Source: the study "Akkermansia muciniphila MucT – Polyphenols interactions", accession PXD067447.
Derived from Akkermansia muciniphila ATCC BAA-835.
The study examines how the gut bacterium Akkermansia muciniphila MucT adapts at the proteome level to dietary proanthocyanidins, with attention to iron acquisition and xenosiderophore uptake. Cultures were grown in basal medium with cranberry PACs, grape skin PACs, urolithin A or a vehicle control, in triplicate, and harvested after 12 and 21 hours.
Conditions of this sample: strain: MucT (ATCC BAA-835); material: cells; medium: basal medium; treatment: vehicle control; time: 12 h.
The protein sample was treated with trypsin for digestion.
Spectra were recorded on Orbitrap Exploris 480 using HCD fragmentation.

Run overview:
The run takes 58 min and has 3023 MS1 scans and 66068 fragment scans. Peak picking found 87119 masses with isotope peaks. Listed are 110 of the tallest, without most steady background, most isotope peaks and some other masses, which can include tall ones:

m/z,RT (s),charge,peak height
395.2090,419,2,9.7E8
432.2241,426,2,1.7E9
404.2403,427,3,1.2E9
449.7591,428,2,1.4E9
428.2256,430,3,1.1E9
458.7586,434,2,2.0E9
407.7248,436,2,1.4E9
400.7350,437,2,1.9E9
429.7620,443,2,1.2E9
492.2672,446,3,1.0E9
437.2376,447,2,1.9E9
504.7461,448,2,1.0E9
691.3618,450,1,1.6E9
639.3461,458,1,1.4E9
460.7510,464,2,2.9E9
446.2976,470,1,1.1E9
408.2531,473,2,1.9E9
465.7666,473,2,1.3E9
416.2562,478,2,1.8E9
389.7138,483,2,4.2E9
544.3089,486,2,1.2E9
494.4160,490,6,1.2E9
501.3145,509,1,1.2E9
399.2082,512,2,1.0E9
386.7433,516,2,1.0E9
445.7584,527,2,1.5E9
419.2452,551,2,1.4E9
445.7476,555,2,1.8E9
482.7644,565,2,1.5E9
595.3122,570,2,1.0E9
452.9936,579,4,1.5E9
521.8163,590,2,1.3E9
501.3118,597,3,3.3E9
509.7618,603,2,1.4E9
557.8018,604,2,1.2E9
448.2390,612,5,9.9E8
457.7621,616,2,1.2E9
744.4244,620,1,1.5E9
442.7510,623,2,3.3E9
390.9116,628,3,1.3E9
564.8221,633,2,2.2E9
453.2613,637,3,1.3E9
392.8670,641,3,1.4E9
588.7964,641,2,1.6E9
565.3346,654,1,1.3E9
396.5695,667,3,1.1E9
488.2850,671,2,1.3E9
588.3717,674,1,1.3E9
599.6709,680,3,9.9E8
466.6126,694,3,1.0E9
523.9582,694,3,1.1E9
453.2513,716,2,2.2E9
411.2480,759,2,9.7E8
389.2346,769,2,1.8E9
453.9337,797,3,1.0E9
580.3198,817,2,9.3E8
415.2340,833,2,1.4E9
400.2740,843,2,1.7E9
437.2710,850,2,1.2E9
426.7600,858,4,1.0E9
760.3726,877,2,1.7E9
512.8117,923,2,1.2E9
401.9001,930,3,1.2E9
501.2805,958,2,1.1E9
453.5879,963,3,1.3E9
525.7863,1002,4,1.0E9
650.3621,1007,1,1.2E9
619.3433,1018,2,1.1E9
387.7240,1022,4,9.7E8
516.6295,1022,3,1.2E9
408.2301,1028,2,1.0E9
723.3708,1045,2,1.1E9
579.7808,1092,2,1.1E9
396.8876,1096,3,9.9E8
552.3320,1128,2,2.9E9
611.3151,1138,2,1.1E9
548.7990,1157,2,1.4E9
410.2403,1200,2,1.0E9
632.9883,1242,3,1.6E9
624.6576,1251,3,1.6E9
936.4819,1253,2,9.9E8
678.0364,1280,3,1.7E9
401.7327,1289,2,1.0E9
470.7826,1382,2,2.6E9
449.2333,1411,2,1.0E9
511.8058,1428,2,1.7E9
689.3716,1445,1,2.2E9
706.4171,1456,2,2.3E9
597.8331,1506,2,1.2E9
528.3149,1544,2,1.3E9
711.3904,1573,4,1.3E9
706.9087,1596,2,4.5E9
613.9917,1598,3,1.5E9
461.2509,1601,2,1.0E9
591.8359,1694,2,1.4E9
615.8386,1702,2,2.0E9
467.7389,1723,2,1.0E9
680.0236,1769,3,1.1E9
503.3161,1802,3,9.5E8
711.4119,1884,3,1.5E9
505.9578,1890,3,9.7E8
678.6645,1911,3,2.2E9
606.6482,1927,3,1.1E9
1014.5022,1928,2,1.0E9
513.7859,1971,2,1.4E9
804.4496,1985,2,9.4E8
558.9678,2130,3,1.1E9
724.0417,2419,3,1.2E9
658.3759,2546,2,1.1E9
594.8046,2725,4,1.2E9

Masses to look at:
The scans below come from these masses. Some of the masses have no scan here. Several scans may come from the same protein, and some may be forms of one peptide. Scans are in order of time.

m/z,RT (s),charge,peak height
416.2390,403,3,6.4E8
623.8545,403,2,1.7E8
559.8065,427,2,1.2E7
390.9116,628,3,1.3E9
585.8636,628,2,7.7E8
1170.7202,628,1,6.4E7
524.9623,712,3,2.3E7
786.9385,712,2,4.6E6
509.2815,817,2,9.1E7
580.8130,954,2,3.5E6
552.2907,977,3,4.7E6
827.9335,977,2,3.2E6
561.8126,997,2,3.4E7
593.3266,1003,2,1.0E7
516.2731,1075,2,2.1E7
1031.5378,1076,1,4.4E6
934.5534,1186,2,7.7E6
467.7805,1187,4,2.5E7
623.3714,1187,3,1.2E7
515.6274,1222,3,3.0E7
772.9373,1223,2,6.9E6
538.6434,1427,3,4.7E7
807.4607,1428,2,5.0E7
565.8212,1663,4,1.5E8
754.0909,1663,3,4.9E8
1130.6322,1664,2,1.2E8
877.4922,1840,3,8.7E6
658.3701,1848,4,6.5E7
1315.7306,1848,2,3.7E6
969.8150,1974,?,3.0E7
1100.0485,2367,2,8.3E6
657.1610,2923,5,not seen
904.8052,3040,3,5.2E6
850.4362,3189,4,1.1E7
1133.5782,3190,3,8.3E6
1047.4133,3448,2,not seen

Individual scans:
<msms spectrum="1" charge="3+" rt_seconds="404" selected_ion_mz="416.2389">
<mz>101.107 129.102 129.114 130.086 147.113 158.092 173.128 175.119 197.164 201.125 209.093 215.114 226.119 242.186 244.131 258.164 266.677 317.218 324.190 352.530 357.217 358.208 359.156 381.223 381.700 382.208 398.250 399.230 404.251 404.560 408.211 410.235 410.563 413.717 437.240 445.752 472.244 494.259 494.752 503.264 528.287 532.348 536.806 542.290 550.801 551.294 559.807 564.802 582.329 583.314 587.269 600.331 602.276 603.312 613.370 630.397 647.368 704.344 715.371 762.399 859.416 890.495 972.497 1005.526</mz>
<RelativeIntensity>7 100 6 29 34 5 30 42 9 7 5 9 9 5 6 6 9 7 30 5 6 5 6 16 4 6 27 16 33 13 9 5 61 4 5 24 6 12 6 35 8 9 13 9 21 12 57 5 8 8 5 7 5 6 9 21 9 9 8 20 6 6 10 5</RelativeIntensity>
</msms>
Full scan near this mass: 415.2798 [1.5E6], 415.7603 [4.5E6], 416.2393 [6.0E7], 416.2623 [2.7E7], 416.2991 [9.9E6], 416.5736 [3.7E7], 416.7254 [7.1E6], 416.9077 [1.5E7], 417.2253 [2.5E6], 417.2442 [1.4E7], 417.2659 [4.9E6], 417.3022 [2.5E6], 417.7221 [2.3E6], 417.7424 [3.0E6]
Suggested sequence: KLDKDDKSGLK
Match probability: 0.99
Protein: Thioredoxin domain (Amuc_0147, B2ULU7)
Ions assigned: 147.113: y1, 317.218: y3, 404.251: y4, 532.348: y5, 266.677: y5^2, 647.368: y6, 324.190: y6^2, 762.399: y7, 381.700: y7^2, 890.495: y8, 445.752: y8^2, 1005.526: y9, 503.264: y9^2, 559.807: y10^2, 242.186: b2, 357.217: b3, 600.331: b5, 494.259: b9^2, 550.801: b10^2, 129.102: y1-H2O, 130.086: y1-NH3, 258.164: y5-NH3^2, 437.240: y8-NH3^2, 494.752: y9-NH3^2, 551.294: y10-NH3^2, 582.329: b5-H2O, 583.314: b5-NH3, 413.717: b7-NH3^2, 542.290: b10-NH3^2, 101.107: a1, 410.235: parent-H2O^3, 410.563: parent-NH3^3, 244.131: internal DK, 359.156: internal DKD, 472.244: internal LDKD

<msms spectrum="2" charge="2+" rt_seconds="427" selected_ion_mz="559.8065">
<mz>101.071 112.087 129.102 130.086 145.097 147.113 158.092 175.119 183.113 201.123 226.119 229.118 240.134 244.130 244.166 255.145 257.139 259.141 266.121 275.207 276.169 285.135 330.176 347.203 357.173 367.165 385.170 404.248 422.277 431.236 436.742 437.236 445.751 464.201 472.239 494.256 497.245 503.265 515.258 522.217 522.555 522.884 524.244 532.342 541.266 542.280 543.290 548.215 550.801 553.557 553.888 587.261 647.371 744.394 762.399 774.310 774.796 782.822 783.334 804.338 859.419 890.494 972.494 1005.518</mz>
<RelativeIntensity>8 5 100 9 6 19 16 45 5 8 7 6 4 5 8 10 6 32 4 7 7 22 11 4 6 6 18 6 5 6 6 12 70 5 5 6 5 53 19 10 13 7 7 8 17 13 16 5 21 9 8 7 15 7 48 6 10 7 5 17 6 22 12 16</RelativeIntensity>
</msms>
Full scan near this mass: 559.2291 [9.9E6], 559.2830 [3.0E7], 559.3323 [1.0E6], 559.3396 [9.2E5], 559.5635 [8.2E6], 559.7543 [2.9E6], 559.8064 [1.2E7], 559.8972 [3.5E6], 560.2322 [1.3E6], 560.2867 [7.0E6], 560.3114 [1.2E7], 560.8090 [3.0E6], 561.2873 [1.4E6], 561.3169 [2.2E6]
Relative to scan 1, the neutral mass is about 128.10 Da lighter. Shared peaks include that scan's y4, y5, y6, y7, y8, y8^2, y9 and y9^2. Moved by the same mass: scan 1's b3 to 229.118 (b2 here), b5 to 472.239 (b4 here).
Suggested sequence: LDKDDKSGLK
Match probability: 0.99
Protein: Thioredoxin domain (Amuc_0147, B2ULU7)
Ions assigned: 147.113: y1, 404.248: y4, 532.342: y5, 647.371: y6, 762.399: y7, 890.494: y8, 445.751: y8^2, 1005.518: y9, 503.265: y9^2, 229.118: b2, 472.239: b4, 587.261: b5, 859.419: b8, 972.494: b9, 129.102: y1-H2O, 130.086: y1-NH3, 744.394: y7-H2O, 436.742: y8-H2O^2, 437.236: y8-NH3^2, 494.256: y9-H2O^2, 285.135: b5-H2O^2, 201.123: a2, 550.801: parent-H2O^2, 244.130: internal DK

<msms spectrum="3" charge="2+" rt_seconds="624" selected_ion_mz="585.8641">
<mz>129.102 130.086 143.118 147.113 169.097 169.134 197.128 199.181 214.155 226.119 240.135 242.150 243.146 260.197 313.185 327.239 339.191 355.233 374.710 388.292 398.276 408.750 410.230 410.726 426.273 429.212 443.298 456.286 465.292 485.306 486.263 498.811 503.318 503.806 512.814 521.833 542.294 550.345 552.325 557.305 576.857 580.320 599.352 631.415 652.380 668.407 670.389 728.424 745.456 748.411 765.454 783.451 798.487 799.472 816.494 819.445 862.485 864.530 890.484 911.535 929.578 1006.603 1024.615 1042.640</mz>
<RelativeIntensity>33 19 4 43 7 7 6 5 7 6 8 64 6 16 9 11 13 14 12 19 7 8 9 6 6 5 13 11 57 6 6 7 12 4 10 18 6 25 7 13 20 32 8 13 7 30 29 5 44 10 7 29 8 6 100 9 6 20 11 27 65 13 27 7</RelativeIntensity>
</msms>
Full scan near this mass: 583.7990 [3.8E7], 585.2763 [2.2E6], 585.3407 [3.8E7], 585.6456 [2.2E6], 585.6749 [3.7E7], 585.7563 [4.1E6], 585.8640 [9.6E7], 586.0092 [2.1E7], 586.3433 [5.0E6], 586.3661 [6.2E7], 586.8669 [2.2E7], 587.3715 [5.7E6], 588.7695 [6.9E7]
Suggested sequence: AGILANKDKIK
Match probability: 0.99
Protein: Thioredoxin domain (Amuc_0147, B2ULU7)
Ions assigned: 147.113: y1, 260.197: y2, 388.292: y3, 503.318: y4, 631.415: y5, 745.456: y6, 816.494: y7, 408.750: y7^2, 929.578: y8, 465.292: y8^2, 521.833: y9^2, 550.345: y10^2, 242.150: b3, 355.233: b4, 426.273: b5, 668.407: b7, 911.535: b9, 1024.615: b10, 512.814: b10^2, 129.102: y1-H2O, 130.086: y1-NH3, 485.306: y4-H2O, 728.424: y6-NH3, 798.487: y7-H2O, 799.472: y7-NH3, 456.286: y8-H2O^2, 1006.603: b10-H2O, 503.806: b10-H2O^2, 214.155: a3, 327.239: a4, 398.276: a5, 576.857: parent-H2O^2, 243.146: internal NK, 429.212: internal ANKD
Likely also present: RAPSPAPAAAPVPQPAKK/3 at m/z 585.34, with 443.298: y4, 580.320: b6, 748.411: b8, 819.445: b9, 864.530: y8, 890.484: b10

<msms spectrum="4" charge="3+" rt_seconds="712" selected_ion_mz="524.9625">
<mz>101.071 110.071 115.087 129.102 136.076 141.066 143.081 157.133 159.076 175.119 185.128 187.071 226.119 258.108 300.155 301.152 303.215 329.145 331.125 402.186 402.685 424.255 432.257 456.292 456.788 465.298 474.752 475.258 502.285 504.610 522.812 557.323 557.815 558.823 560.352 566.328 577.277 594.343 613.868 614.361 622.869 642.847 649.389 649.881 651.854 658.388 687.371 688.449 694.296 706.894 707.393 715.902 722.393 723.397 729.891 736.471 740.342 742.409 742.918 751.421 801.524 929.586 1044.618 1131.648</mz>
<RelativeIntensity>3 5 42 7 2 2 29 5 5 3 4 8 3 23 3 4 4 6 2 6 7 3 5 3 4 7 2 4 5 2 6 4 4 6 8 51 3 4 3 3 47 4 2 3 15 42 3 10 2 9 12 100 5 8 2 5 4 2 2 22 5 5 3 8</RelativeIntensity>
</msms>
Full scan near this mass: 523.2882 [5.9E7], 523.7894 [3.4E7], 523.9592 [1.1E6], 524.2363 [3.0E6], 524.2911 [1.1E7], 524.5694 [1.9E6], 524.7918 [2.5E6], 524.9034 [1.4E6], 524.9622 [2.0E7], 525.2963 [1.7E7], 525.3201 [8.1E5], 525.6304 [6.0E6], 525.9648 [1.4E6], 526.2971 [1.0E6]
Suggested sequence: AADALSDQLKKERK
Match probability: 0.99
Protein: Thioredoxin domain (Amuc_0147, B2ULU7)
Ions assigned: 303.215: y2, 432.257: y3, 560.352: y4, 688.449: y5, 801.524: y6, 929.586: y7, 465.298: y7^2, 1044.618: y8, 522.812: y8^2, 1131.648: y9, 566.328: y9^2, 622.869: y10^2, 658.388: y11^2, 715.902: y12^2, 751.421: y13^2, 143.081: b2, 258.108: b3, 329.145: b4, 129.102: y1-H2O, 456.292: y7-H2O^2, 456.788: y7-NH3^2, 557.323: y9-H2O^2, 557.815: y9-NH3^2, 613.868: y10-H2O^2, 614.361: y10-NH3^2, 649.389: y11-H2O^2, 649.881: y11-NH3^2, 706.894: y12-H2O^2, 707.393: y12-NH3^2, 742.409: y13-H2O^2, 115.087: a2, 301.152: a4, 157.133: internal AL-CO, 159.076: internal AD-CO, 185.128: internal AL, 187.071: internal AD, 300.155: internal DAL, 331.125: internal SDQ, 101.071: imm. Q

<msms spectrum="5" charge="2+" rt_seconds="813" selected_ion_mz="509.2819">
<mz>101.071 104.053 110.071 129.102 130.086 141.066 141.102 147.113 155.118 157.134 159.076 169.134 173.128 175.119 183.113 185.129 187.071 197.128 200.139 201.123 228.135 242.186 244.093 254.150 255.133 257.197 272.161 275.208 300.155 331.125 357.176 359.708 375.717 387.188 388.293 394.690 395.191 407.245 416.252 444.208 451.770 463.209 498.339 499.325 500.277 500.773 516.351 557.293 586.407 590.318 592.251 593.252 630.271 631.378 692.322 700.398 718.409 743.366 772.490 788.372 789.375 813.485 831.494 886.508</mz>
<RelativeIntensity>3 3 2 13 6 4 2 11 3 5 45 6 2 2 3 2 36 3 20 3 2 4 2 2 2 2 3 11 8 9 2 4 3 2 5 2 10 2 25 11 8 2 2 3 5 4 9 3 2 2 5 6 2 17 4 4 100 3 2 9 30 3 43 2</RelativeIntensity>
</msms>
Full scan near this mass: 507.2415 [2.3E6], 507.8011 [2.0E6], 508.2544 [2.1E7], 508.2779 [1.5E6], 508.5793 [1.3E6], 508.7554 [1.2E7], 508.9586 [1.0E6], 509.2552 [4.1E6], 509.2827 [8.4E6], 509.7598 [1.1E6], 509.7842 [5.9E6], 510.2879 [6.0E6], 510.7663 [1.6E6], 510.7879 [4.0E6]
Suggested sequence: DALSDQLKK
Match probability: 0.99
Protein: Thioredoxin domain (Amuc_0147, B2ULU7)
Ions assigned: 147.113: y1, 275.208: y2, 388.293: y3, 516.351: y4, 631.378: y5, 718.409: y6, 359.708: y6^2, 831.494: y7, 416.252: y7^2, 451.770: y8^2, 187.071: b2, 300.155: b3, 387.188: b4, 630.271: b6, 129.102: y1-H2O, 130.086: y1-NH3, 257.197: y2-H2O, 498.339: y4-H2O, 499.325: y4-NH3, 700.398: y6-H2O, 813.485: y7-H2O, 407.245: y7-H2O^2, 159.076: a2, 272.161: a3, 500.277: parent-H2O^2, 500.773: parent-NH3^2, 157.134: internal AL-CO, 173.128: internal LS-CO, 183.113: internal LS-H2O, 185.129: internal AL, 201.123: internal LS, 242.186: internal LK, 244.093: internal DQ, 331.125: internal SDQ, 357.176: internal DQL, 444.208: internal LSDQ, 101.071: imm. Q

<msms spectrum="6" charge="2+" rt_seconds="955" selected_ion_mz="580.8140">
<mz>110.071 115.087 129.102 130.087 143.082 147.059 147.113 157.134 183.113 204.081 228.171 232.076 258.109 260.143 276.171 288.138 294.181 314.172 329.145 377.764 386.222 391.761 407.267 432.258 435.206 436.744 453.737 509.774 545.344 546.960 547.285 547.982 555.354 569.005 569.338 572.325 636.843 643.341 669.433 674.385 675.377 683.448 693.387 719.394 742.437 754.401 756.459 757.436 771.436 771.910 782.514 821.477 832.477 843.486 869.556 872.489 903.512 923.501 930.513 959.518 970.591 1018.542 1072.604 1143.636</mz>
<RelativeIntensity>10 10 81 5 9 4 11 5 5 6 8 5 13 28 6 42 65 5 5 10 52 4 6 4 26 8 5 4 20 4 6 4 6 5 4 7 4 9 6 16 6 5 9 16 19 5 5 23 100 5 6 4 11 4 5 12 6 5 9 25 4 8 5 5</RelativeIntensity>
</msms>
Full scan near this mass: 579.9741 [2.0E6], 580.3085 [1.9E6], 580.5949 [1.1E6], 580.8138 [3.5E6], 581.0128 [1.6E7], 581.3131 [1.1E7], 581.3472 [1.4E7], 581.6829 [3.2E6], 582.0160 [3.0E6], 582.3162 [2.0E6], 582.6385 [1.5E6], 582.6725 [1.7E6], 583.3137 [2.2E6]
Compared with scan 4, the neutral mass is about 412.25 Da lighter. Shared peaks include that scan's b2, b3 and b4. Moved by the same mass, divided by the ion's charge: scan 4's y9 to 719.394 (y6 here), y12^2 to 509.774 (y9^2 here).
Suggested sequence: AADALSDQ(deam)LKK
Match probability: 0.70
Protein: Thioredoxin domain (Amuc_0147, B2ULU7), if the peptide is right
Ions assigned: 147.113: y1, 719.394: y6, 832.477: y7, 903.512: y8, 1018.542: y9, 509.774: y9^2, 143.082: b2, 258.109: b3, 329.145: b4, 129.102: y1-H2O, 130.087: y1-NH3, 115.087: a2

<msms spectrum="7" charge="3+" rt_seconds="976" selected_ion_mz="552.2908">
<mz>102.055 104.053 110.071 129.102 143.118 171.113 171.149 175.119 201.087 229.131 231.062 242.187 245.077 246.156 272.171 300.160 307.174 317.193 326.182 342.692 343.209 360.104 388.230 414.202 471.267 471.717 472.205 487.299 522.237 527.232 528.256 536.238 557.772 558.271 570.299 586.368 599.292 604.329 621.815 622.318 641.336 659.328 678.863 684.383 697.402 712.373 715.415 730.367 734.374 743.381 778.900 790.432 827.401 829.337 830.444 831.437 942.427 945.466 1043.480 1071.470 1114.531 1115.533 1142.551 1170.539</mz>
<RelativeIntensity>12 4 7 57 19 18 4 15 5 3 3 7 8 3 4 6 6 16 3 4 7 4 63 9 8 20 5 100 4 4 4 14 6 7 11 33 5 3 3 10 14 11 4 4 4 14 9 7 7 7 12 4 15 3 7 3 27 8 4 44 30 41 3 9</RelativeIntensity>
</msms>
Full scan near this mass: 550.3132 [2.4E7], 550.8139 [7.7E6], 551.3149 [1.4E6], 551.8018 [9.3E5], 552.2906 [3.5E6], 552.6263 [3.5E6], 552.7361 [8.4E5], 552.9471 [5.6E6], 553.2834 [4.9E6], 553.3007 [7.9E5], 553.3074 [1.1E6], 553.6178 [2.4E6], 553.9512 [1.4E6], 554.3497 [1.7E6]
Suggested sequence: VAELKPGTEAGMQAPR
Match probability: 0.99
Protein: Thioredoxin domain (Amuc_0147, B2ULU7)
Ions assigned: 175.119: y1, 272.171: y2, 343.209: y3, 471.267: y4, 659.328: y6, 730.367: y7, 1114.531: y11, 557.772: y11^2, 621.815: y12^2, 171.113: b2, 326.182: y3-NH3, 143.118: a2, 102.055: imm. E, 104.053: imm. M, 558.271: y11^2 iso1, 1115.533: y11 iso1

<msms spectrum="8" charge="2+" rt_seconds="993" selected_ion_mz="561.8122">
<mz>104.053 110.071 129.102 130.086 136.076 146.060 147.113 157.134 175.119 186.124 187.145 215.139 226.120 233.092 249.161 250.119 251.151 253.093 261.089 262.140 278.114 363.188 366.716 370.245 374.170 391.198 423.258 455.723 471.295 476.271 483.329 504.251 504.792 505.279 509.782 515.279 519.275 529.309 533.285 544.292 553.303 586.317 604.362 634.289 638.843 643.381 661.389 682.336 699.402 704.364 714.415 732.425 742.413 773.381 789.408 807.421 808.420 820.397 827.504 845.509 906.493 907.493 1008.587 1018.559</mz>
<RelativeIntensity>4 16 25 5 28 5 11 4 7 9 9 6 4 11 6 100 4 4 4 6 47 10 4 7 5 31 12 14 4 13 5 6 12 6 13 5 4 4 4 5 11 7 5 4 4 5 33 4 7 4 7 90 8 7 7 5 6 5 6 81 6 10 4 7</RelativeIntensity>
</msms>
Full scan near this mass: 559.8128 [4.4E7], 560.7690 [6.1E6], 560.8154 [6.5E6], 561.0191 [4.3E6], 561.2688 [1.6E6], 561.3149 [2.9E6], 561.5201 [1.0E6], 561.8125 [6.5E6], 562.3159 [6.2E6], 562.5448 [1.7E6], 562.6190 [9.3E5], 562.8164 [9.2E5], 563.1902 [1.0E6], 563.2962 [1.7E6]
Suggested sequence: NYLAGKLTDK
Match probability: 0.99
Protein: Thioredoxin domain (Amuc_0147, B2ULU7)
Ions assigned: 147.113: y1, 262.140: y2, 363.188: y3, 476.271: y4, 604.362: y5, 661.389: y6, 732.425: y7, 366.716: y7^2, 845.509: y8, 423.258: y8^2, 504.792: y9^2, 278.114: b2, 391.198: b3, 129.102: y1-H2O, 130.086: y1-NH3, 643.381: y6-H2O, 714.415: y7-H2O, 827.504: y8-H2O, 261.089: b2-NH3, 374.170: b3-NH3, 250.119: a2, 553.303: parent-NH3^2, 186.124: internal GK, 187.145: internal LT-CO, 215.139: internal LT, 370.245: internal LAGK, 136.076: imm. Y

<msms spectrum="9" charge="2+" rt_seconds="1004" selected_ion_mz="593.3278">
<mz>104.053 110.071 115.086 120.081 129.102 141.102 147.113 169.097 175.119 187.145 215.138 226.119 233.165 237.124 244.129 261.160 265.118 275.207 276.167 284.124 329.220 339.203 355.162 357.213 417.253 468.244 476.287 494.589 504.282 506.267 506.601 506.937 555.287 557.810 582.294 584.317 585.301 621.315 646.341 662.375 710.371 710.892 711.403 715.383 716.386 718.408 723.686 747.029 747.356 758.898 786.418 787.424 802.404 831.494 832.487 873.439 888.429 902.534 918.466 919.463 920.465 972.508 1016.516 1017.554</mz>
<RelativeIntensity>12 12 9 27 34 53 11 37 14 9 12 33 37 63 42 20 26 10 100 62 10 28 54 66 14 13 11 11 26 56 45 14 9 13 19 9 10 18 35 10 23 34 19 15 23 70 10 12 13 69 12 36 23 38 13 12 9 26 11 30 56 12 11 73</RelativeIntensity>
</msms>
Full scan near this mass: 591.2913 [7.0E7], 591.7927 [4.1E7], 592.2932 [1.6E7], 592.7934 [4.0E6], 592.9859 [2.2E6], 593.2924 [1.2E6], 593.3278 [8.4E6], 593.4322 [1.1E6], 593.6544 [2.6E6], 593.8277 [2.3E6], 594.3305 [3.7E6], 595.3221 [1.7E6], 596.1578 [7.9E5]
Suggested sequence: (+26)-AADALSDQLKK
Match probability: 0.45
Protein: Thioredoxin domain (Amuc_0147, B2ULU7), if the peptide is right
Ions assigned: 147.113: y1, 275.207: y2, 718.408: y6, 831.494: y7, 902.534: y8, 1017.554: y9, 169.097: b2, 284.124: b3, 355.162: b4, 468.244: b5, 555.287: b6, 129.102: y1-H2O, 141.102: a2, 584.317: parent-H2O^2

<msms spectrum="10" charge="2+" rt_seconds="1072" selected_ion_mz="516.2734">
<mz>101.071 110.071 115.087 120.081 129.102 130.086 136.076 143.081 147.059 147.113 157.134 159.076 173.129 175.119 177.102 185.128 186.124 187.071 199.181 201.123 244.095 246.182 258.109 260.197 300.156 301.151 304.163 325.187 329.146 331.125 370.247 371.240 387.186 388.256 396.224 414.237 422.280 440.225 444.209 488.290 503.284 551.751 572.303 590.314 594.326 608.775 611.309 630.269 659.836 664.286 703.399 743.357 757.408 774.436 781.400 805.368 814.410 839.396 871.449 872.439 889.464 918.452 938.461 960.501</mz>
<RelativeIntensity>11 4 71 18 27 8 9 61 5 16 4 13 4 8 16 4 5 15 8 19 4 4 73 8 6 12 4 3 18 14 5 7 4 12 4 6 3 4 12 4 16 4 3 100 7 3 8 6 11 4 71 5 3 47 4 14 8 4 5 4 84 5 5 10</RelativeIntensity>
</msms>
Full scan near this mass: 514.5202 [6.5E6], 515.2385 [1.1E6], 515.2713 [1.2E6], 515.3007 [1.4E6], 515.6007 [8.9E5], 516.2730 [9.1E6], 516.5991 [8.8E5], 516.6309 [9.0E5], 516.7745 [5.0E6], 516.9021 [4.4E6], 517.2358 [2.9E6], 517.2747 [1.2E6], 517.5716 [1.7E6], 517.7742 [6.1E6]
Compared with scan 4, this peptide measures about 541.33 Da lighter. Shared peaks include that scan's b2, b3 and b4. Shifted by that mass: scan 4's y5 to 147.113 (y1 here), y6 to 260.197 (y2 here), y7 to 388.256 (y3 here), y8 to 503.284 (y4 here), y9 to 590.314 (y5 here).
Suggested sequence: AADALSDQLK
Match probability: 0.99
Protein: Thioredoxin domain (Amuc_0147, B2ULU7)
Ions assigned: 147.113: y1, 260.197: y2, 388.256: y3, 503.284: y4, 590.314: y5, 703.399: y6, 774.436: y7, 889.464: y8, 960.501: y9, 143.081: b2, 258.109: b3, 329.146: b4, 129.102: y1-H2O, 130.086: y1-NH3, 370.247: y3-H2O, 572.303: y5-H2O, 757.408: y7-NH3, 871.449: y8-H2O, 872.439: y8-NH3, 115.087: a2, 301.151: a4, 157.134: internal AL-CO, 159.076: internal AD-CO, 173.129: internal LS-CO, 185.128: internal AL, 187.071: internal AD, 201.123: internal LS, 244.095: internal DQ, 300.156: internal DAL, 331.125: internal SDQ, 387.186: internal DALS, 444.209: internal LSDQ, 101.071: imm. Q

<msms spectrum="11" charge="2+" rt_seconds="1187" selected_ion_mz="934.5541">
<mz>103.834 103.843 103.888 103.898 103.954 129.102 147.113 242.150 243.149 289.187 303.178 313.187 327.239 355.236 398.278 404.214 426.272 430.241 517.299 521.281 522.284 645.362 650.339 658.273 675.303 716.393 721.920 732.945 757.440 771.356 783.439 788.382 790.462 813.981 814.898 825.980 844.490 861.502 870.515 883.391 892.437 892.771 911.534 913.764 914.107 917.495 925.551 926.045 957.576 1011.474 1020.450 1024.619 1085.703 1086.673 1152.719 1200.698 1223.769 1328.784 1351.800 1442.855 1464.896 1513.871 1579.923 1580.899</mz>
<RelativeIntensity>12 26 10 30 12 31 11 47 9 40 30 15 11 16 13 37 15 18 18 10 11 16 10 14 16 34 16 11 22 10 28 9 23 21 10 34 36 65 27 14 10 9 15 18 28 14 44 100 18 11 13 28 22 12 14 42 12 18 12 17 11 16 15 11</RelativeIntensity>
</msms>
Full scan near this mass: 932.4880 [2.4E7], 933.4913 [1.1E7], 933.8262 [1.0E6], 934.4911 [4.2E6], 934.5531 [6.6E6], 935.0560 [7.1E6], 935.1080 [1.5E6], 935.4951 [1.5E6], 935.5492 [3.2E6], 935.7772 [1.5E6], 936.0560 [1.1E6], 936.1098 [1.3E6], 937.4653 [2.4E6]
Relative to scan 3, the neutral mass is about 697.38 Da heavier. Recurring here: scan 3's b3, b4, b5, b9, b10 and y1. Shifted by that mass, divided by the ion's charge: scan 3's b10^2 to 861.502 (b17^2 here), y2 to 957.576 (y9 here), y4 to 1200.698 (y11 here), y5 to 1328.784 (y12 here), y6 to 1442.855 (y13 here).
Suggested sequence: AGILANKDKIKAQIDAAK
Match probability: 0.99
Protein: Thioredoxin domain (Amuc_0147, B2ULU7)
Ions assigned: 147.113: y1, 289.187: y3, 404.214: y4, 517.299: y5, 645.362: y6, 716.393: y7, 844.490: y8, 957.576: y9, 1200.698: y11, 1328.784: y12, 1442.855: y13, 721.920: y13^2, 1513.871: y14, 757.440: y14^2, 813.981: y15^2, 870.515: y16^2, 242.150: b3, 355.236: b4, 426.272: b5, 783.439: b8, 911.534: b9, 1024.619: b10, 1152.719: b11, 1351.800: b13, 1464.896: b14, 732.945: b14^2, 1579.923: b15, 790.462: b15^2, 825.980: b16^2, 861.502: b17^2, 129.102: y1-H2O, 327.239: a4, 398.278: a5, 925.551: parent-H2O^2, 926.045: parent-NH3^2, 313.187: internal AQI

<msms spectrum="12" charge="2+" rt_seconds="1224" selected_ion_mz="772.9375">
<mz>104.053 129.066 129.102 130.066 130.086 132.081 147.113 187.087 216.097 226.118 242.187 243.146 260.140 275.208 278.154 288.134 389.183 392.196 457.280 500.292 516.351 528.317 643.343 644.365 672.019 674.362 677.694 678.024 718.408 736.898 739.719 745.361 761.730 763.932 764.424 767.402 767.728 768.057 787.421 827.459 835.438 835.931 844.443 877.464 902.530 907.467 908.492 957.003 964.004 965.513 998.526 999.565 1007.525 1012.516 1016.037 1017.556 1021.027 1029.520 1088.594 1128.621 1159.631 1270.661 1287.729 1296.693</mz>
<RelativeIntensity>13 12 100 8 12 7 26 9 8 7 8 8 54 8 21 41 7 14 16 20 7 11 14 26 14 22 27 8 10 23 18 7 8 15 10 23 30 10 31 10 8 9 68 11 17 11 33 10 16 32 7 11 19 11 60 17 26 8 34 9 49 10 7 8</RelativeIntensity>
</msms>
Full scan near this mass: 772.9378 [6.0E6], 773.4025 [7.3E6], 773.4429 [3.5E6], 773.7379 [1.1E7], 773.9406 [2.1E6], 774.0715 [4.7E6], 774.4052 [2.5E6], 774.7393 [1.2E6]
Against scan 5, the neutral mass is about 527.31 Da heavier. Recurring here: that scan's y1, y2, y4 and y6. Shifted by that mass: scan 5's b3 to 827.459 (b9 here).
Suggested sequence: SGLKAADALSDQLKK
Match probability: 0.99
Protein: Thioredoxin domain (Amuc_0147, B2ULU7)
Ions assigned: 147.113: y1, 275.208: y2, 516.351: y4, 718.408: y6, 902.530: y8, 1017.556: y9, 1088.594: y10, 1159.631: y11, 1287.729: y12, 644.365: y12^2, 457.280: b5, 528.317: b6, 643.343: b7, 827.459: b9, 1029.520: b11, 1270.661: b13, 129.102: y1-H2O, 130.086: y1-NH3, 763.932: parent-H2O^2, 764.424: parent-NH3^2
Likely also present: TWTNKNTGSTVEARPVALNMK/3 at m/z 773.40, with 278.154: y2, 288.134: b2, 389.183: b3, 392.196: y3, 745.361: b6, 1128.621: y10

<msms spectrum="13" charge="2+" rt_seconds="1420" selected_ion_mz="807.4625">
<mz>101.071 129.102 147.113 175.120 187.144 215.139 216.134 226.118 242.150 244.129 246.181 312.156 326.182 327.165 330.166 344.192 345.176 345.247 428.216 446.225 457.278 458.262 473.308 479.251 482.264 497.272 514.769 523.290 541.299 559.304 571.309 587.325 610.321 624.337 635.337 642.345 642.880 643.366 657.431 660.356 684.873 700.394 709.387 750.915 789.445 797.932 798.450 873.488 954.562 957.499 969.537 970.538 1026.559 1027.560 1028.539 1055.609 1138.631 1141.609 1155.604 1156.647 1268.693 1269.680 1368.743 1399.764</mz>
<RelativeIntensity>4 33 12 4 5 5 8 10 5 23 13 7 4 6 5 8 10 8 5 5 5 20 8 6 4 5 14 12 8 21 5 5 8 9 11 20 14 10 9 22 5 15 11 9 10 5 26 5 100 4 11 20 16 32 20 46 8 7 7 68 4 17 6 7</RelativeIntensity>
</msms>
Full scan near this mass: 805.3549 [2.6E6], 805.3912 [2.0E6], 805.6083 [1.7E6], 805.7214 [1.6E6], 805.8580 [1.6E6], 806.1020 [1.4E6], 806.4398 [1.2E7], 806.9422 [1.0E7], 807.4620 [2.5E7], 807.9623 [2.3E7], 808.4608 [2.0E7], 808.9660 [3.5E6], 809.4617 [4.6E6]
Suggested sequence: LTDKTTPAEALQVVK
Match probability: 0.99
Protein: Thioredoxin domain (Amuc_0147, B2ULU7)
Ions assigned: 147.113: y1, 246.181: y2, 345.247: y3, 473.308: y4, 657.431: y6, 954.562: y9, 1055.609: y10, 1156.647: y11, 642.880: y12^2, 1399.764: y13, 700.394: y13^2, 750.915: y14^2, 215.139: b2, 330.166: b3, 458.262: b4, 559.304: b5, 660.356: b6, 957.499: b9, 479.251: b9^2, 1028.539: b10, 514.769: b10^2, 1141.609: b11, 571.309: b11^2, 1269.680: b12, 635.337: b12^2, 1368.743: b13, 684.873: b13^2, 129.102: y1-H2O, 312.156: b3-H2O, 541.299: b5-H2O, 642.345: b6-H2O, 187.144: a2, 798.450: parent-H2O^2, 242.150: internal LQ, 244.129: internal DK, 327.165: internal TDK-H2O, 345.176: internal TDK, 446.225: internal TDKT, 482.264: internal PAEAL, 610.321: internal PAEALQ, 101.071: imm. Q
Likely also present: SKQLEGPPTDALLSR/2 at m/z 806.44, with 175.120: y1, 216.134: b2, 344.192: b3, 457.278: b4, 969.537: y9, 1026.559: y10, 1155.604: y11, 1268.693: y12

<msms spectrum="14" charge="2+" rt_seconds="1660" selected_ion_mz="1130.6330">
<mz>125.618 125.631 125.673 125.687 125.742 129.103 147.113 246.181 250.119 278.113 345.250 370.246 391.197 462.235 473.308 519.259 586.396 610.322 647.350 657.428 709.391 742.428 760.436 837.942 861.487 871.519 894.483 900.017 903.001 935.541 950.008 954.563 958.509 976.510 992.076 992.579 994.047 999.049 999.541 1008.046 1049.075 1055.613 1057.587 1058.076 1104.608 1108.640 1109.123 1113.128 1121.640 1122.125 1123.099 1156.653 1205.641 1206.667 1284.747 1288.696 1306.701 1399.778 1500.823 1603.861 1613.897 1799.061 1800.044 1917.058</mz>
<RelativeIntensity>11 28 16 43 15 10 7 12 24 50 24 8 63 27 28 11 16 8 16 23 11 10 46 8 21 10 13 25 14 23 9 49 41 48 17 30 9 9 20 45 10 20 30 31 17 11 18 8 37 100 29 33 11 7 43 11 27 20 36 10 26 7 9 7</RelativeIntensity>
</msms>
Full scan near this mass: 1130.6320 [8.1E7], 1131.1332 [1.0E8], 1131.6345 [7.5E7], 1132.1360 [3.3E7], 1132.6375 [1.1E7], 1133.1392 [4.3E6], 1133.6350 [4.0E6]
Relative to scan 13, the neutral mass is about 646.34 Da heavier. Shared peaks include scan 13's y2, y3, y4, y6, y9, y10, y11 and y13. Shifted by that mass: scan 13's b2 to 861.487 (b8 here), b3 to 976.510 (b9 here), b4 to 1104.608 (b10 here), b5 to 1205.641 (b11 here), b6 to 1306.701 (b12 here).
Suggested sequence: NYLAGKLTDKTTPAEALQVVK
Match probability: 0.99
Protein: Thioredoxin domain (Amuc_0147, B2ULU7)
Ions assigned: 147.113: y1, 246.181: y2, 345.250: y3, 473.308: y4, 586.396: y5, 657.428: y6, 954.563: y9, 1055.613: y10, 1156.653: y11, 1284.747: y12, 1399.778: y13, 1500.823: y14, 1613.897: y15, 871.519: y16^2, 900.017: y17^2, 935.541: y18^2, 992.076: y19^2, 278.113: b2, 391.197: b3, 462.235: b4, 519.259: b5, 647.350: b6, 760.436: b7, 861.487: b8, 976.510: b9, 1104.608: b10, 1205.641: b11, 1306.701: b12, 837.942: b16^2, 894.483: b17^2, 958.509: b18^2, 1008.046: b19^2, 1057.587: b20^2, 129.103: y1-H2O, 742.428: b7-H2O, 1288.696: b12-H2O, 950.008: b18-NH3^2, 999.049: b19-H2O^2, 999.541: b19-NH3^2, 1049.075: b20-NH3^2, 250.119: a2, 1121.640: parent-H2O^2, 1122.125: parent-NH3^2, 370.246: internal LAGK, 610.322: internal PAEALQ, 992.579: y19^2 iso1

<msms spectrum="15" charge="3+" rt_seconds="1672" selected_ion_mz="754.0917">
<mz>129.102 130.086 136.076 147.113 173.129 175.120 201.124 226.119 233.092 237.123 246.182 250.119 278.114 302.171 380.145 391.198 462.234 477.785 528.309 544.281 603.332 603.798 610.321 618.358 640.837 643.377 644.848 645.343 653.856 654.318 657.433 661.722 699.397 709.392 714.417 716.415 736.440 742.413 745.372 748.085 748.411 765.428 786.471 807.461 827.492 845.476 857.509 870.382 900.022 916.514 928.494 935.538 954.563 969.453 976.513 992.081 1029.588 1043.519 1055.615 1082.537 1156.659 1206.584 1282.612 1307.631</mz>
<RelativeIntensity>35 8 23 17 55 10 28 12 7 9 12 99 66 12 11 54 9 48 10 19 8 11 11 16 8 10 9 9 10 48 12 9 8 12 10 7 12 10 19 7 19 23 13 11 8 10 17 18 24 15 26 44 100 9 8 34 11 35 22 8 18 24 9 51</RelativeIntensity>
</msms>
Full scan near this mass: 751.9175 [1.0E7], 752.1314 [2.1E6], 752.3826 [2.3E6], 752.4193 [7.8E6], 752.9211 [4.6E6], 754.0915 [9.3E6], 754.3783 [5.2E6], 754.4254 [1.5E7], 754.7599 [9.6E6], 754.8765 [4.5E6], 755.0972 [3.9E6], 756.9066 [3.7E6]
The same neutral mass as scan 14, at another charge and at about the same time. Recurring here: scan 14's y2, y6, y9, y10, y11, y17^2, y18^2 and y19^2.
Suggested sequence: NYLAGKLTDKTTPAEALQVVK
Match probability: 0.99
Protein: Thioredoxin domain (Amuc_0147, B2ULU7)
Ions assigned: 147.113: y1, 246.182: y2, 173.129: y3^2, 657.433: y6, 786.471: y7, 857.509: y8, 954.563: y9, 477.785: y9^2, 1055.615: y10, 528.309: y10^2, 1156.659: y11, 807.461: y15^2, 900.022: y17^2, 935.538: y18^2, 992.081: y19^2, 661.722: y19^3, 278.114: b2, 391.198: b3, 462.234: b4, 976.513: b9, 603.332: b11^2, 653.856: b12^2, 129.102: y1-H2O, 130.086: y1-NH3, 644.848: b12-H2O^2, 645.343: b12-NH3^2, 250.119: a2, 748.085: parent-H2O^3, 748.411: parent-NH3^3, 610.321: internal PAEALQ, 136.076: imm. Y
Likely also present: TVTYDYFSIKDR/2 at m/z 754.38, with 175.120: y1, 201.124: b2, 302.171: b3, 618.358: y5, 765.428: y6, 928.494: y7, 1043.519: y8, 1206.584: y9, 1307.631: y10

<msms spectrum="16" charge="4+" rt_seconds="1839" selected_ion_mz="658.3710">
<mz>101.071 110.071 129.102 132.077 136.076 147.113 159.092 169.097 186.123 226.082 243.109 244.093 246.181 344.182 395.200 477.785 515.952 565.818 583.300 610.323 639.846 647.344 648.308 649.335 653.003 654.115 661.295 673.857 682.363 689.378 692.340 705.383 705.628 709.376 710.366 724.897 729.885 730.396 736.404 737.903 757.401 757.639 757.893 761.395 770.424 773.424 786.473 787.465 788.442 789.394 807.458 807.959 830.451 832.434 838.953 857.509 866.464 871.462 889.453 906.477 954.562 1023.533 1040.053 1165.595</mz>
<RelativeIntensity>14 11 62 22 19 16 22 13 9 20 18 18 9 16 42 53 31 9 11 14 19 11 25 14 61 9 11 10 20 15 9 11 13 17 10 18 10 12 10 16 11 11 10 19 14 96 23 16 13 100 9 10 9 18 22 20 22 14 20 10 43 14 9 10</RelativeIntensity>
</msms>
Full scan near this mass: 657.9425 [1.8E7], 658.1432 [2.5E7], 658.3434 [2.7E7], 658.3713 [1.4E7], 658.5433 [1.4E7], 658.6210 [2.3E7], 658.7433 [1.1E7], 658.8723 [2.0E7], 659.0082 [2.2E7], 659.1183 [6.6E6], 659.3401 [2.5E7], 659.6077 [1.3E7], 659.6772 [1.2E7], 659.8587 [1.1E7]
Relative to scan 15, this peptide measures about 370.20 Da heavier. Recurring here: scan 15's y1, y2, y7, y8, y9, y9^2 and y15^2. Shifted by that mass, divided by the ion's charge: scan 15's b2 to 648.308 (b5 here), b3 to 761.395 (b6 here), b4 to 832.434 (b7 here), b12^2 to 838.953 (b15^2 here).
Suggested sequence: DVRNYLAGKLTDKTTPAEALQVVK
Match probability: 0.99
Protein: Thioredoxin domain (Amuc_0147, B2ULU7)
Ions assigned: 147.113: y1, 246.181: y2, 786.473: y7, 857.509: y8, 954.562: y9, 477.785: y9^2, 807.458: y15^2, 648.308: b5, 761.395: b6, 832.434: b7, 889.453: b8, 565.818: b10^2, 673.857: b12^2, 737.903: b13^2, 838.953: b15^2, 682.363: b19^3, 129.102: y1-H2O, 654.115: parent-NH3^4, 610.323: internal PAEALQ, 101.071: imm. Q, 136.076: imm. Y, 807.959: y15^2 iso1

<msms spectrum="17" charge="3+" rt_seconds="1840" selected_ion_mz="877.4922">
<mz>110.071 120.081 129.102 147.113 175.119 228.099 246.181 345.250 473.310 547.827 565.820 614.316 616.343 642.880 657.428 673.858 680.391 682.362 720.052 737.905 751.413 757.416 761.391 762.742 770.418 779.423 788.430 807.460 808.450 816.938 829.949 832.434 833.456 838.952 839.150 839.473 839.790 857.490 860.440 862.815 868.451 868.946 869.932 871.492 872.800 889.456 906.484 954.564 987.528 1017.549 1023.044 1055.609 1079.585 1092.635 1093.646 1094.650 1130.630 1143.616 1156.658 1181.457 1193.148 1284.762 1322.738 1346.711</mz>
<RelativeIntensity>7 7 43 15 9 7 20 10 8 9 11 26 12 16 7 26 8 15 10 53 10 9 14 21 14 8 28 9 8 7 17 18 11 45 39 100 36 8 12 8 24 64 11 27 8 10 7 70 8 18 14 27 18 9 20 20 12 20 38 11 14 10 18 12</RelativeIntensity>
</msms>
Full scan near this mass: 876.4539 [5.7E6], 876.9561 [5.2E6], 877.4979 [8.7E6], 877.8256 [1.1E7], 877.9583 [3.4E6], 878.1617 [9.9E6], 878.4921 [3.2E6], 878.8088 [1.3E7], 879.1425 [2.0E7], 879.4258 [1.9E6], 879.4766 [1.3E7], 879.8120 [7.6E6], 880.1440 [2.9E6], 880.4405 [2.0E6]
Same neutral mass as scan 16, in a different charge state and at about the same time. Shared peaks include scan 16's b10^2, b12^2, b13^2, b15^2, y1, y2, y9 and y15^2.
Suggested sequence: DVRNYLAGKLTDKTTPAEALQVVK
Match probability: 0.99
Protein: Thioredoxin domain (Amuc_0147, B2ULU7)
Ions assigned: 147.113: y1, 246.181: y2, 345.250: y3, 473.310: y4, 657.428: y6, 954.564: y9, 1055.609: y10, 1156.658: y11, 1284.762: y12, 642.880: y12^2, 807.460: y15^2, 839.150: y23^3, 761.391: b6, 832.434: b7, 889.456: b8, 1017.549: b9, 1130.630: b10, 565.820: b10^2, 616.343: b11^2, 1346.711: b12, 673.858: b12^2, 737.905: b13^2, 788.430: b14^2, 838.952: b15^2, 987.528: b18^2, 1023.044: b19^2, 1079.585: b20^2, 1143.616: b21^2, 1193.148: b22^2, 129.102: y1-H2O, 779.423: b14-H2O^2, 829.949: b15-H2O^2

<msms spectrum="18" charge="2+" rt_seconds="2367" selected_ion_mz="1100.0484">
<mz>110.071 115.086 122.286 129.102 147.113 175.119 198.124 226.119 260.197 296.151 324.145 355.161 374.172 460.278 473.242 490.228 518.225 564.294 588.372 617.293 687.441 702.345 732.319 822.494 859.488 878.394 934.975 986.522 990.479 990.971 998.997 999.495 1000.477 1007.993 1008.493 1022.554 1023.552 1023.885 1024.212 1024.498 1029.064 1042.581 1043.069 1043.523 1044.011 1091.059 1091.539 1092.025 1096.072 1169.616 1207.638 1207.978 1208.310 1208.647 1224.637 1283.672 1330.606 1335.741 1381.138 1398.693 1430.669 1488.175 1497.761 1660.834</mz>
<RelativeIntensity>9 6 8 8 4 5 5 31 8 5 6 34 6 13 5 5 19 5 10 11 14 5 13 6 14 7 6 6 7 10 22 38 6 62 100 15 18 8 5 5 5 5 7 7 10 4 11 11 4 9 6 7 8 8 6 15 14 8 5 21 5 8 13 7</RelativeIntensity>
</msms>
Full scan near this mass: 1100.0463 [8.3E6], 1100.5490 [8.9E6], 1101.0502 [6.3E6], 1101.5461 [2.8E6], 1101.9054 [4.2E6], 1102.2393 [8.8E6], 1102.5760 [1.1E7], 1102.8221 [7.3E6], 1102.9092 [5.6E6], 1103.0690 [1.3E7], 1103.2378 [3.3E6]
Suggested sequence: LAPQEYVDNFYGDVKAEIK
Match probability: 0.90
Protein: Thioredoxin domain (Amuc_0147, B2ULU7)
Ions assigned: 147.113: y1, 260.197: y2, 460.278: y4, 588.372: y5, 687.441: y6, 859.488: y8, 1022.554: y9, 1169.616: y10, 1283.672: y11, 1398.693: y12, 1497.761: y13, 1660.834: y14, 1007.993: y17^2, 702.345: b6, 129.102: y1-H2O, 998.997: y17-H2O^2, 1091.539: parent-NH3^2, 355.161: internal PQE, 518.225: internal PQEY, 617.293: internal PQEYV, 732.319: internal PQEYVD, 999.495: y17-H2O^2 iso1, 1008.493: y17^2 iso1, 1023.552: y9 iso1

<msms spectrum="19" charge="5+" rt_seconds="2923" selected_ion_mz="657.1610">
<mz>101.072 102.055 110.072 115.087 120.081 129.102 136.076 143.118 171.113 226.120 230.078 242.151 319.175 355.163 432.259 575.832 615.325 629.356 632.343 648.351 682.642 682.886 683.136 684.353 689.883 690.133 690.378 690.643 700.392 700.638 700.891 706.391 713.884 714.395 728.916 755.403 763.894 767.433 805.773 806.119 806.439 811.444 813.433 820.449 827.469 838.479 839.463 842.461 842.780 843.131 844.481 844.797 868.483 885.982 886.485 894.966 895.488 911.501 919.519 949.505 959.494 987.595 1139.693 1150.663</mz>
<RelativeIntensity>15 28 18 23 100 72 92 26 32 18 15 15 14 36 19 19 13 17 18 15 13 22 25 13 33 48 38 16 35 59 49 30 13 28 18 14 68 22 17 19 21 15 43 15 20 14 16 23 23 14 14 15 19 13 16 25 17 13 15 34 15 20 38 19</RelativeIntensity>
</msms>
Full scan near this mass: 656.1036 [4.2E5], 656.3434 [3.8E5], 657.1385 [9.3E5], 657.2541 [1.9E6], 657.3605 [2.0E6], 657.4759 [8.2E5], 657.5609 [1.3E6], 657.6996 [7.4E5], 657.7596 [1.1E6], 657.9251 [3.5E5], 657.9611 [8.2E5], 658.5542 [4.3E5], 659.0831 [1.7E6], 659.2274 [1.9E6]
Suggested sequence: VAALMEVLKLAPQEYVDNFYGDVKAEIKK
Match probability: 0.90
Protein: Thioredoxin domain (Amuc_0147, B2ULU7)
Ions assigned: 987.595: y9, 1150.663: y10, 575.832: y10^2, 706.391: y12^2, 763.894: y13^2, 813.433: y14^2, 894.966: y15^2, 959.494: y16^2, 171.113: b2, 242.151: b3, 615.325: b6, 714.395: b7, 827.469: b8, 1139.693: b11, 129.102: y1-H2O, 755.403: y13-NH3^2, 820.449: b15-NH3^2, 143.118: a2, 355.163: internal PQE, 101.072: imm. Q, 102.055: imm. E, 120.081: imm. F, 136.076: imm. Y

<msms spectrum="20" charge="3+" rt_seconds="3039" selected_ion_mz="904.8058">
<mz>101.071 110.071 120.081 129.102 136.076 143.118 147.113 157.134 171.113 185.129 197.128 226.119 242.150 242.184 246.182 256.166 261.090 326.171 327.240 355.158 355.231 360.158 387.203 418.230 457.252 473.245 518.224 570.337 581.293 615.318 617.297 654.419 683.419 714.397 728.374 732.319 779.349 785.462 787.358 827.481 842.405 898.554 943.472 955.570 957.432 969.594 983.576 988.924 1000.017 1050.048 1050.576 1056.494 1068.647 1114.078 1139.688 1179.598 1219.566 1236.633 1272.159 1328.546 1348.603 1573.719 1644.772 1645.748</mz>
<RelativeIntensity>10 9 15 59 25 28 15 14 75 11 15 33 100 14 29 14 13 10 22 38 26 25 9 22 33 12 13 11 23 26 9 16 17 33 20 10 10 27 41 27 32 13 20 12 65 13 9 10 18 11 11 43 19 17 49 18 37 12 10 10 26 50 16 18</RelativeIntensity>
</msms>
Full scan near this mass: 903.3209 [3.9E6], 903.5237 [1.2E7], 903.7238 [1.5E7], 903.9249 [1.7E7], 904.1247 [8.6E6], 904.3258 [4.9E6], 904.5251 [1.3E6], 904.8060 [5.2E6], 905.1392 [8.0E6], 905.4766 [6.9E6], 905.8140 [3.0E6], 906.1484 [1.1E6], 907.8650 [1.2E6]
Compared with scan 19, the neutral mass is about 569.37 Da lighter. Recurring here: scan 19's b2, b3, b6, b7, b8 and b11. Moved by the same mass: scan 19's y9 to 418.230 (y4 here), y10 to 581.293 (y5 here).
Suggested sequence: VAALMEVLKLAPQEYVDNFYGDVK
Match probability: 0.99
Protein: Thioredoxin domain (Amuc_0147, B2ULU7)
Ions assigned: 147.113: y1, 246.182: y2, 418.230: y4, 581.293: y5, 842.405: y7, 957.432: y8, 1056.494: y9, 1219.566: y10, 1348.603: y11, 1573.719: y13, 787.358: y13^2, 1644.772: y14, 943.472: y16^2, 1000.017: y17^2, 1114.078: y19^2, 1179.598: y20^2, 171.113: b2, 242.150: b3, 355.231: b4, 615.318: b6, 714.397: b7, 827.481: b8, 955.570: b9, 1068.647: b10, 1139.688: b11, 129.102: y1-H2O, 143.118: a2, 327.240: a4, 157.134: internal AL-CO, 185.129: internal AL, 226.119: internal PQ, 242.184: internal LK, 256.166: internal AAL, 261.090: internal ME, 360.158: internal MEV, 387.203: internal AALM, 473.245: internal LMEV, 518.224: internal PQEY, 617.297: internal PQEYV, 732.319: internal PQEYVD, 101.071: imm. Q, 120.081: imm. F, 136.076: imm. Y

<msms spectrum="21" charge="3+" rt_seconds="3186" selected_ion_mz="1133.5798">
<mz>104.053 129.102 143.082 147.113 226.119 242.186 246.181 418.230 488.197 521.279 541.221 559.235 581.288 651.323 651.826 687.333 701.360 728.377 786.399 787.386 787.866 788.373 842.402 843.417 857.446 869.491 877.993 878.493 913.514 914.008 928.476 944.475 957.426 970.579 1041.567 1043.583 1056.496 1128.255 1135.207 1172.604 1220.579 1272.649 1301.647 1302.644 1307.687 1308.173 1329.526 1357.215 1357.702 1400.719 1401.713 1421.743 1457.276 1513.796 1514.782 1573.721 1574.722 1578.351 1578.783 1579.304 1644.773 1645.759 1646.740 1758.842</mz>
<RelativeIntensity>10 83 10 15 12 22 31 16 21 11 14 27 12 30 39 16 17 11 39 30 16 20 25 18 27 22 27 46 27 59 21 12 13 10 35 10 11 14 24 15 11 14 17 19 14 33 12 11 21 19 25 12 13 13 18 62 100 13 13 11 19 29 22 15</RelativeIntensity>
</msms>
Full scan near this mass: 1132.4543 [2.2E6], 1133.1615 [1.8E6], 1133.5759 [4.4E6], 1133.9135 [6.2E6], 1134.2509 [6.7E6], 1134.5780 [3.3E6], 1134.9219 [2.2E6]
Relative to scan 20, the neutral mass is about 686.32 Da heavier. The peaks in common include that scan's y2, y4, y5, y7, y8, y9, y13 and y14. Shifted by that mass: scan 20's b2 to 857.446 (b9 here), b3 to 928.476 (b10 here), b4 to 1041.567 (b11 here), b6 to 1301.647 (b13 here), b7 to 1400.719 (b14 here).
Suggested sequence: AATDEAKVAALMEVLKLAPQEYVDNFYGDVK
Match probability: 0.99
Protein: Thioredoxin domain (Amuc_0147, B2ULU7)
Ions assigned: 147.113: y1, 246.181: y2, 418.230: y4, 581.288: y5, 842.402: y7, 957.426: y8, 1056.496: y9, 1573.721: y13, 1644.773: y14, 143.082: b2, 488.197: b5, 559.235: b6, 687.333: b7, 786.399: b8, 857.446: b9, 928.476: b10, 1041.567: b11, 521.279: b11^2, 1172.604: b12, 1301.647: b13, 651.323: b13^2, 1400.719: b14, 1513.796: b15, 877.993: b17^2, 913.514: b18^2, 129.102: y1-H2O, 226.119: b3-H2O, 541.221: b6-H2O, 869.491: b17-NH3^2, 242.186: internal LK, 104.053: imm. M, 651.826: b13^2 iso1, 878.493: b17^2 iso1, 914.008: b18^2 iso1, 1302.644: b13 iso1, 1401.713: b14 iso1, 1574.722: y13 iso1

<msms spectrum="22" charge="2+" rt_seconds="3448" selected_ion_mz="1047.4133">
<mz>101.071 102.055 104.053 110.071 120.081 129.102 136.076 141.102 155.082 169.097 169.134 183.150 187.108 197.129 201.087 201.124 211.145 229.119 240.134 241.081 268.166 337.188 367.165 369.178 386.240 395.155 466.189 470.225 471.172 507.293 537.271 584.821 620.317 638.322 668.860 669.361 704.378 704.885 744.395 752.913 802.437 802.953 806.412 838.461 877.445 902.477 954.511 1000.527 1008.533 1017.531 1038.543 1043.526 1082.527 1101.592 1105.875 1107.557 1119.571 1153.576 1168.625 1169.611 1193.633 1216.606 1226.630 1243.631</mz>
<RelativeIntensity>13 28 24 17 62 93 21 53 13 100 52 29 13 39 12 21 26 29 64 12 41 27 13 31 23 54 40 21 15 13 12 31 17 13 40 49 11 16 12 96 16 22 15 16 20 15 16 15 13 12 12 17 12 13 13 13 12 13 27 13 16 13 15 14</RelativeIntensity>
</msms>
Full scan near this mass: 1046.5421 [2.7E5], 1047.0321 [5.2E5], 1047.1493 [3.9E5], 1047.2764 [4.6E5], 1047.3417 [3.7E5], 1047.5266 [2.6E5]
Suggested sequence: no reliable match

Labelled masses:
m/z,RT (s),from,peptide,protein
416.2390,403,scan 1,KLDKDDKSGLK,Thioredoxin domain (B2ULU7)
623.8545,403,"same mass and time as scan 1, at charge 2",KLDKDDKSGLK,Thioredoxin domain (B2ULU7)
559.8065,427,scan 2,LDKDDKSGLK,Thioredoxin domain (B2ULU7)
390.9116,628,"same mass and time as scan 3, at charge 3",AGILANKDKIK,Thioredoxin domain (B2ULU7)
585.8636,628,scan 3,AGILANKDKIK,Thioredoxin domain (B2ULU7)
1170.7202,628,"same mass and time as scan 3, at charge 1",AGILANKDKIK,Thioredoxin domain (B2ULU7)
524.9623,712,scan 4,AADALSDQLKKERK,Thioredoxin domain (B2ULU7)
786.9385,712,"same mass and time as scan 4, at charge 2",AADALSDQLKKERK,Thioredoxin domain (B2ULU7)
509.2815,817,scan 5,DALSDQLKK,Thioredoxin domain (B2ULU7)
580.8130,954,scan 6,AADALSDQ(deam)LKK (uncertain),"Thioredoxin domain (B2ULU7), if the peptide is right"
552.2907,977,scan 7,VAELKPGTEAGMQAPR,Thioredoxin domain (B2ULU7)
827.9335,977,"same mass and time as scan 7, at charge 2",VAELKPGTEAGMQAPR,Thioredoxin domain (B2ULU7)
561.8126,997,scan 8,NYLAGKLTDK,Thioredoxin domain (B2ULU7)
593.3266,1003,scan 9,(+26)-AADALSDQLKK (only a guess),"Thioredoxin domain (B2ULU7), if the peptide is right"
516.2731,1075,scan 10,AADALSDQLK,Thioredoxin domain (B2ULU7)
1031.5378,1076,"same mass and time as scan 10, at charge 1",AADALSDQLK,Thioredoxin domain (B2ULU7)
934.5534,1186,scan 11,AGILANKDKIKAQIDAAK,Thioredoxin domain (B2ULU7)
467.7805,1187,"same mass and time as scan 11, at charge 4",AGILANKDKIKAQIDAAK,Thioredoxin domain (B2ULU7)
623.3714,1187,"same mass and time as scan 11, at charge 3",AGILANKDKIKAQIDAAK,Thioredoxin domain (B2ULU7)
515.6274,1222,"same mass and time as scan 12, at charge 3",SGLKAADALSDQLKK,Thioredoxin domain (B2ULU7)
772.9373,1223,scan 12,SGLKAADALSDQLKK,Thioredoxin domain (B2ULU7)
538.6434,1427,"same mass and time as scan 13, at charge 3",LTDKTTPAEALQVVK,Thioredoxin domain (B2ULU7)
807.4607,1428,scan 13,LTDKTTPAEALQVVK,Thioredoxin domain (B2ULU7)
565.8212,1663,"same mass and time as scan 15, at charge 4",NYLAGKLTDKTTPAEALQVVK,Thioredoxin domain (B2ULU7)
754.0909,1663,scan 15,NYLAGKLTDKTTPAEALQVVK,Thioredoxin domain (B2ULU7)
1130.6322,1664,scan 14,NYLAGKLTDKTTPAEALQVVK,Thioredoxin domain (B2ULU7)
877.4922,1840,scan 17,DVRNYLAGKLTDKTTPAEALQVVK,Thioredoxin domain (B2ULU7)
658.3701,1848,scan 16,DVRNYLAGKLTDKTTPAEALQVVK,Thioredoxin domain (B2ULU7)
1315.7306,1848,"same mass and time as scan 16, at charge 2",DVRNYLAGKLTDKTTPAEALQVVK,Thioredoxin domain (B2ULU7)
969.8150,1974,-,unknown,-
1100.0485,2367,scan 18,LAPQEYVDNFYGDVKAEIK,Thioredoxin domain (B2ULU7)
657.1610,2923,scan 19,VAALMEVLKLAPQEYVDNFYGDVKAEIKK,Thioredoxin domain (B2ULU7)
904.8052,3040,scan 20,VAALMEVLKLAPQEYVDNFYGDVK,Thioredoxin domain (B2ULU7)
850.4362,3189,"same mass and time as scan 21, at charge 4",AATDEAKVAALMEVLKLAPQEYVDNFYGDVK,Thioredoxin domain (B2ULU7)
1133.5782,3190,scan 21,AATDEAKVAALMEVLKLAPQEYVDNFYGDVK,Thioredoxin domain (B2ULU7)
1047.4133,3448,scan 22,unknown,-

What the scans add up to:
- Scans 1, 2, 3, 4, 5, 7, 8, 10, 11, 12, 13, 14, 15, 16, 17, 18, 19, 20 and 21: 17 peptides of Thioredoxin domain (Amuc_0147, B2ULU7). These scans cover residues 157-240, 281-296 and 299-316 of its 321 residues. Scans 6 and 9 may belong here too.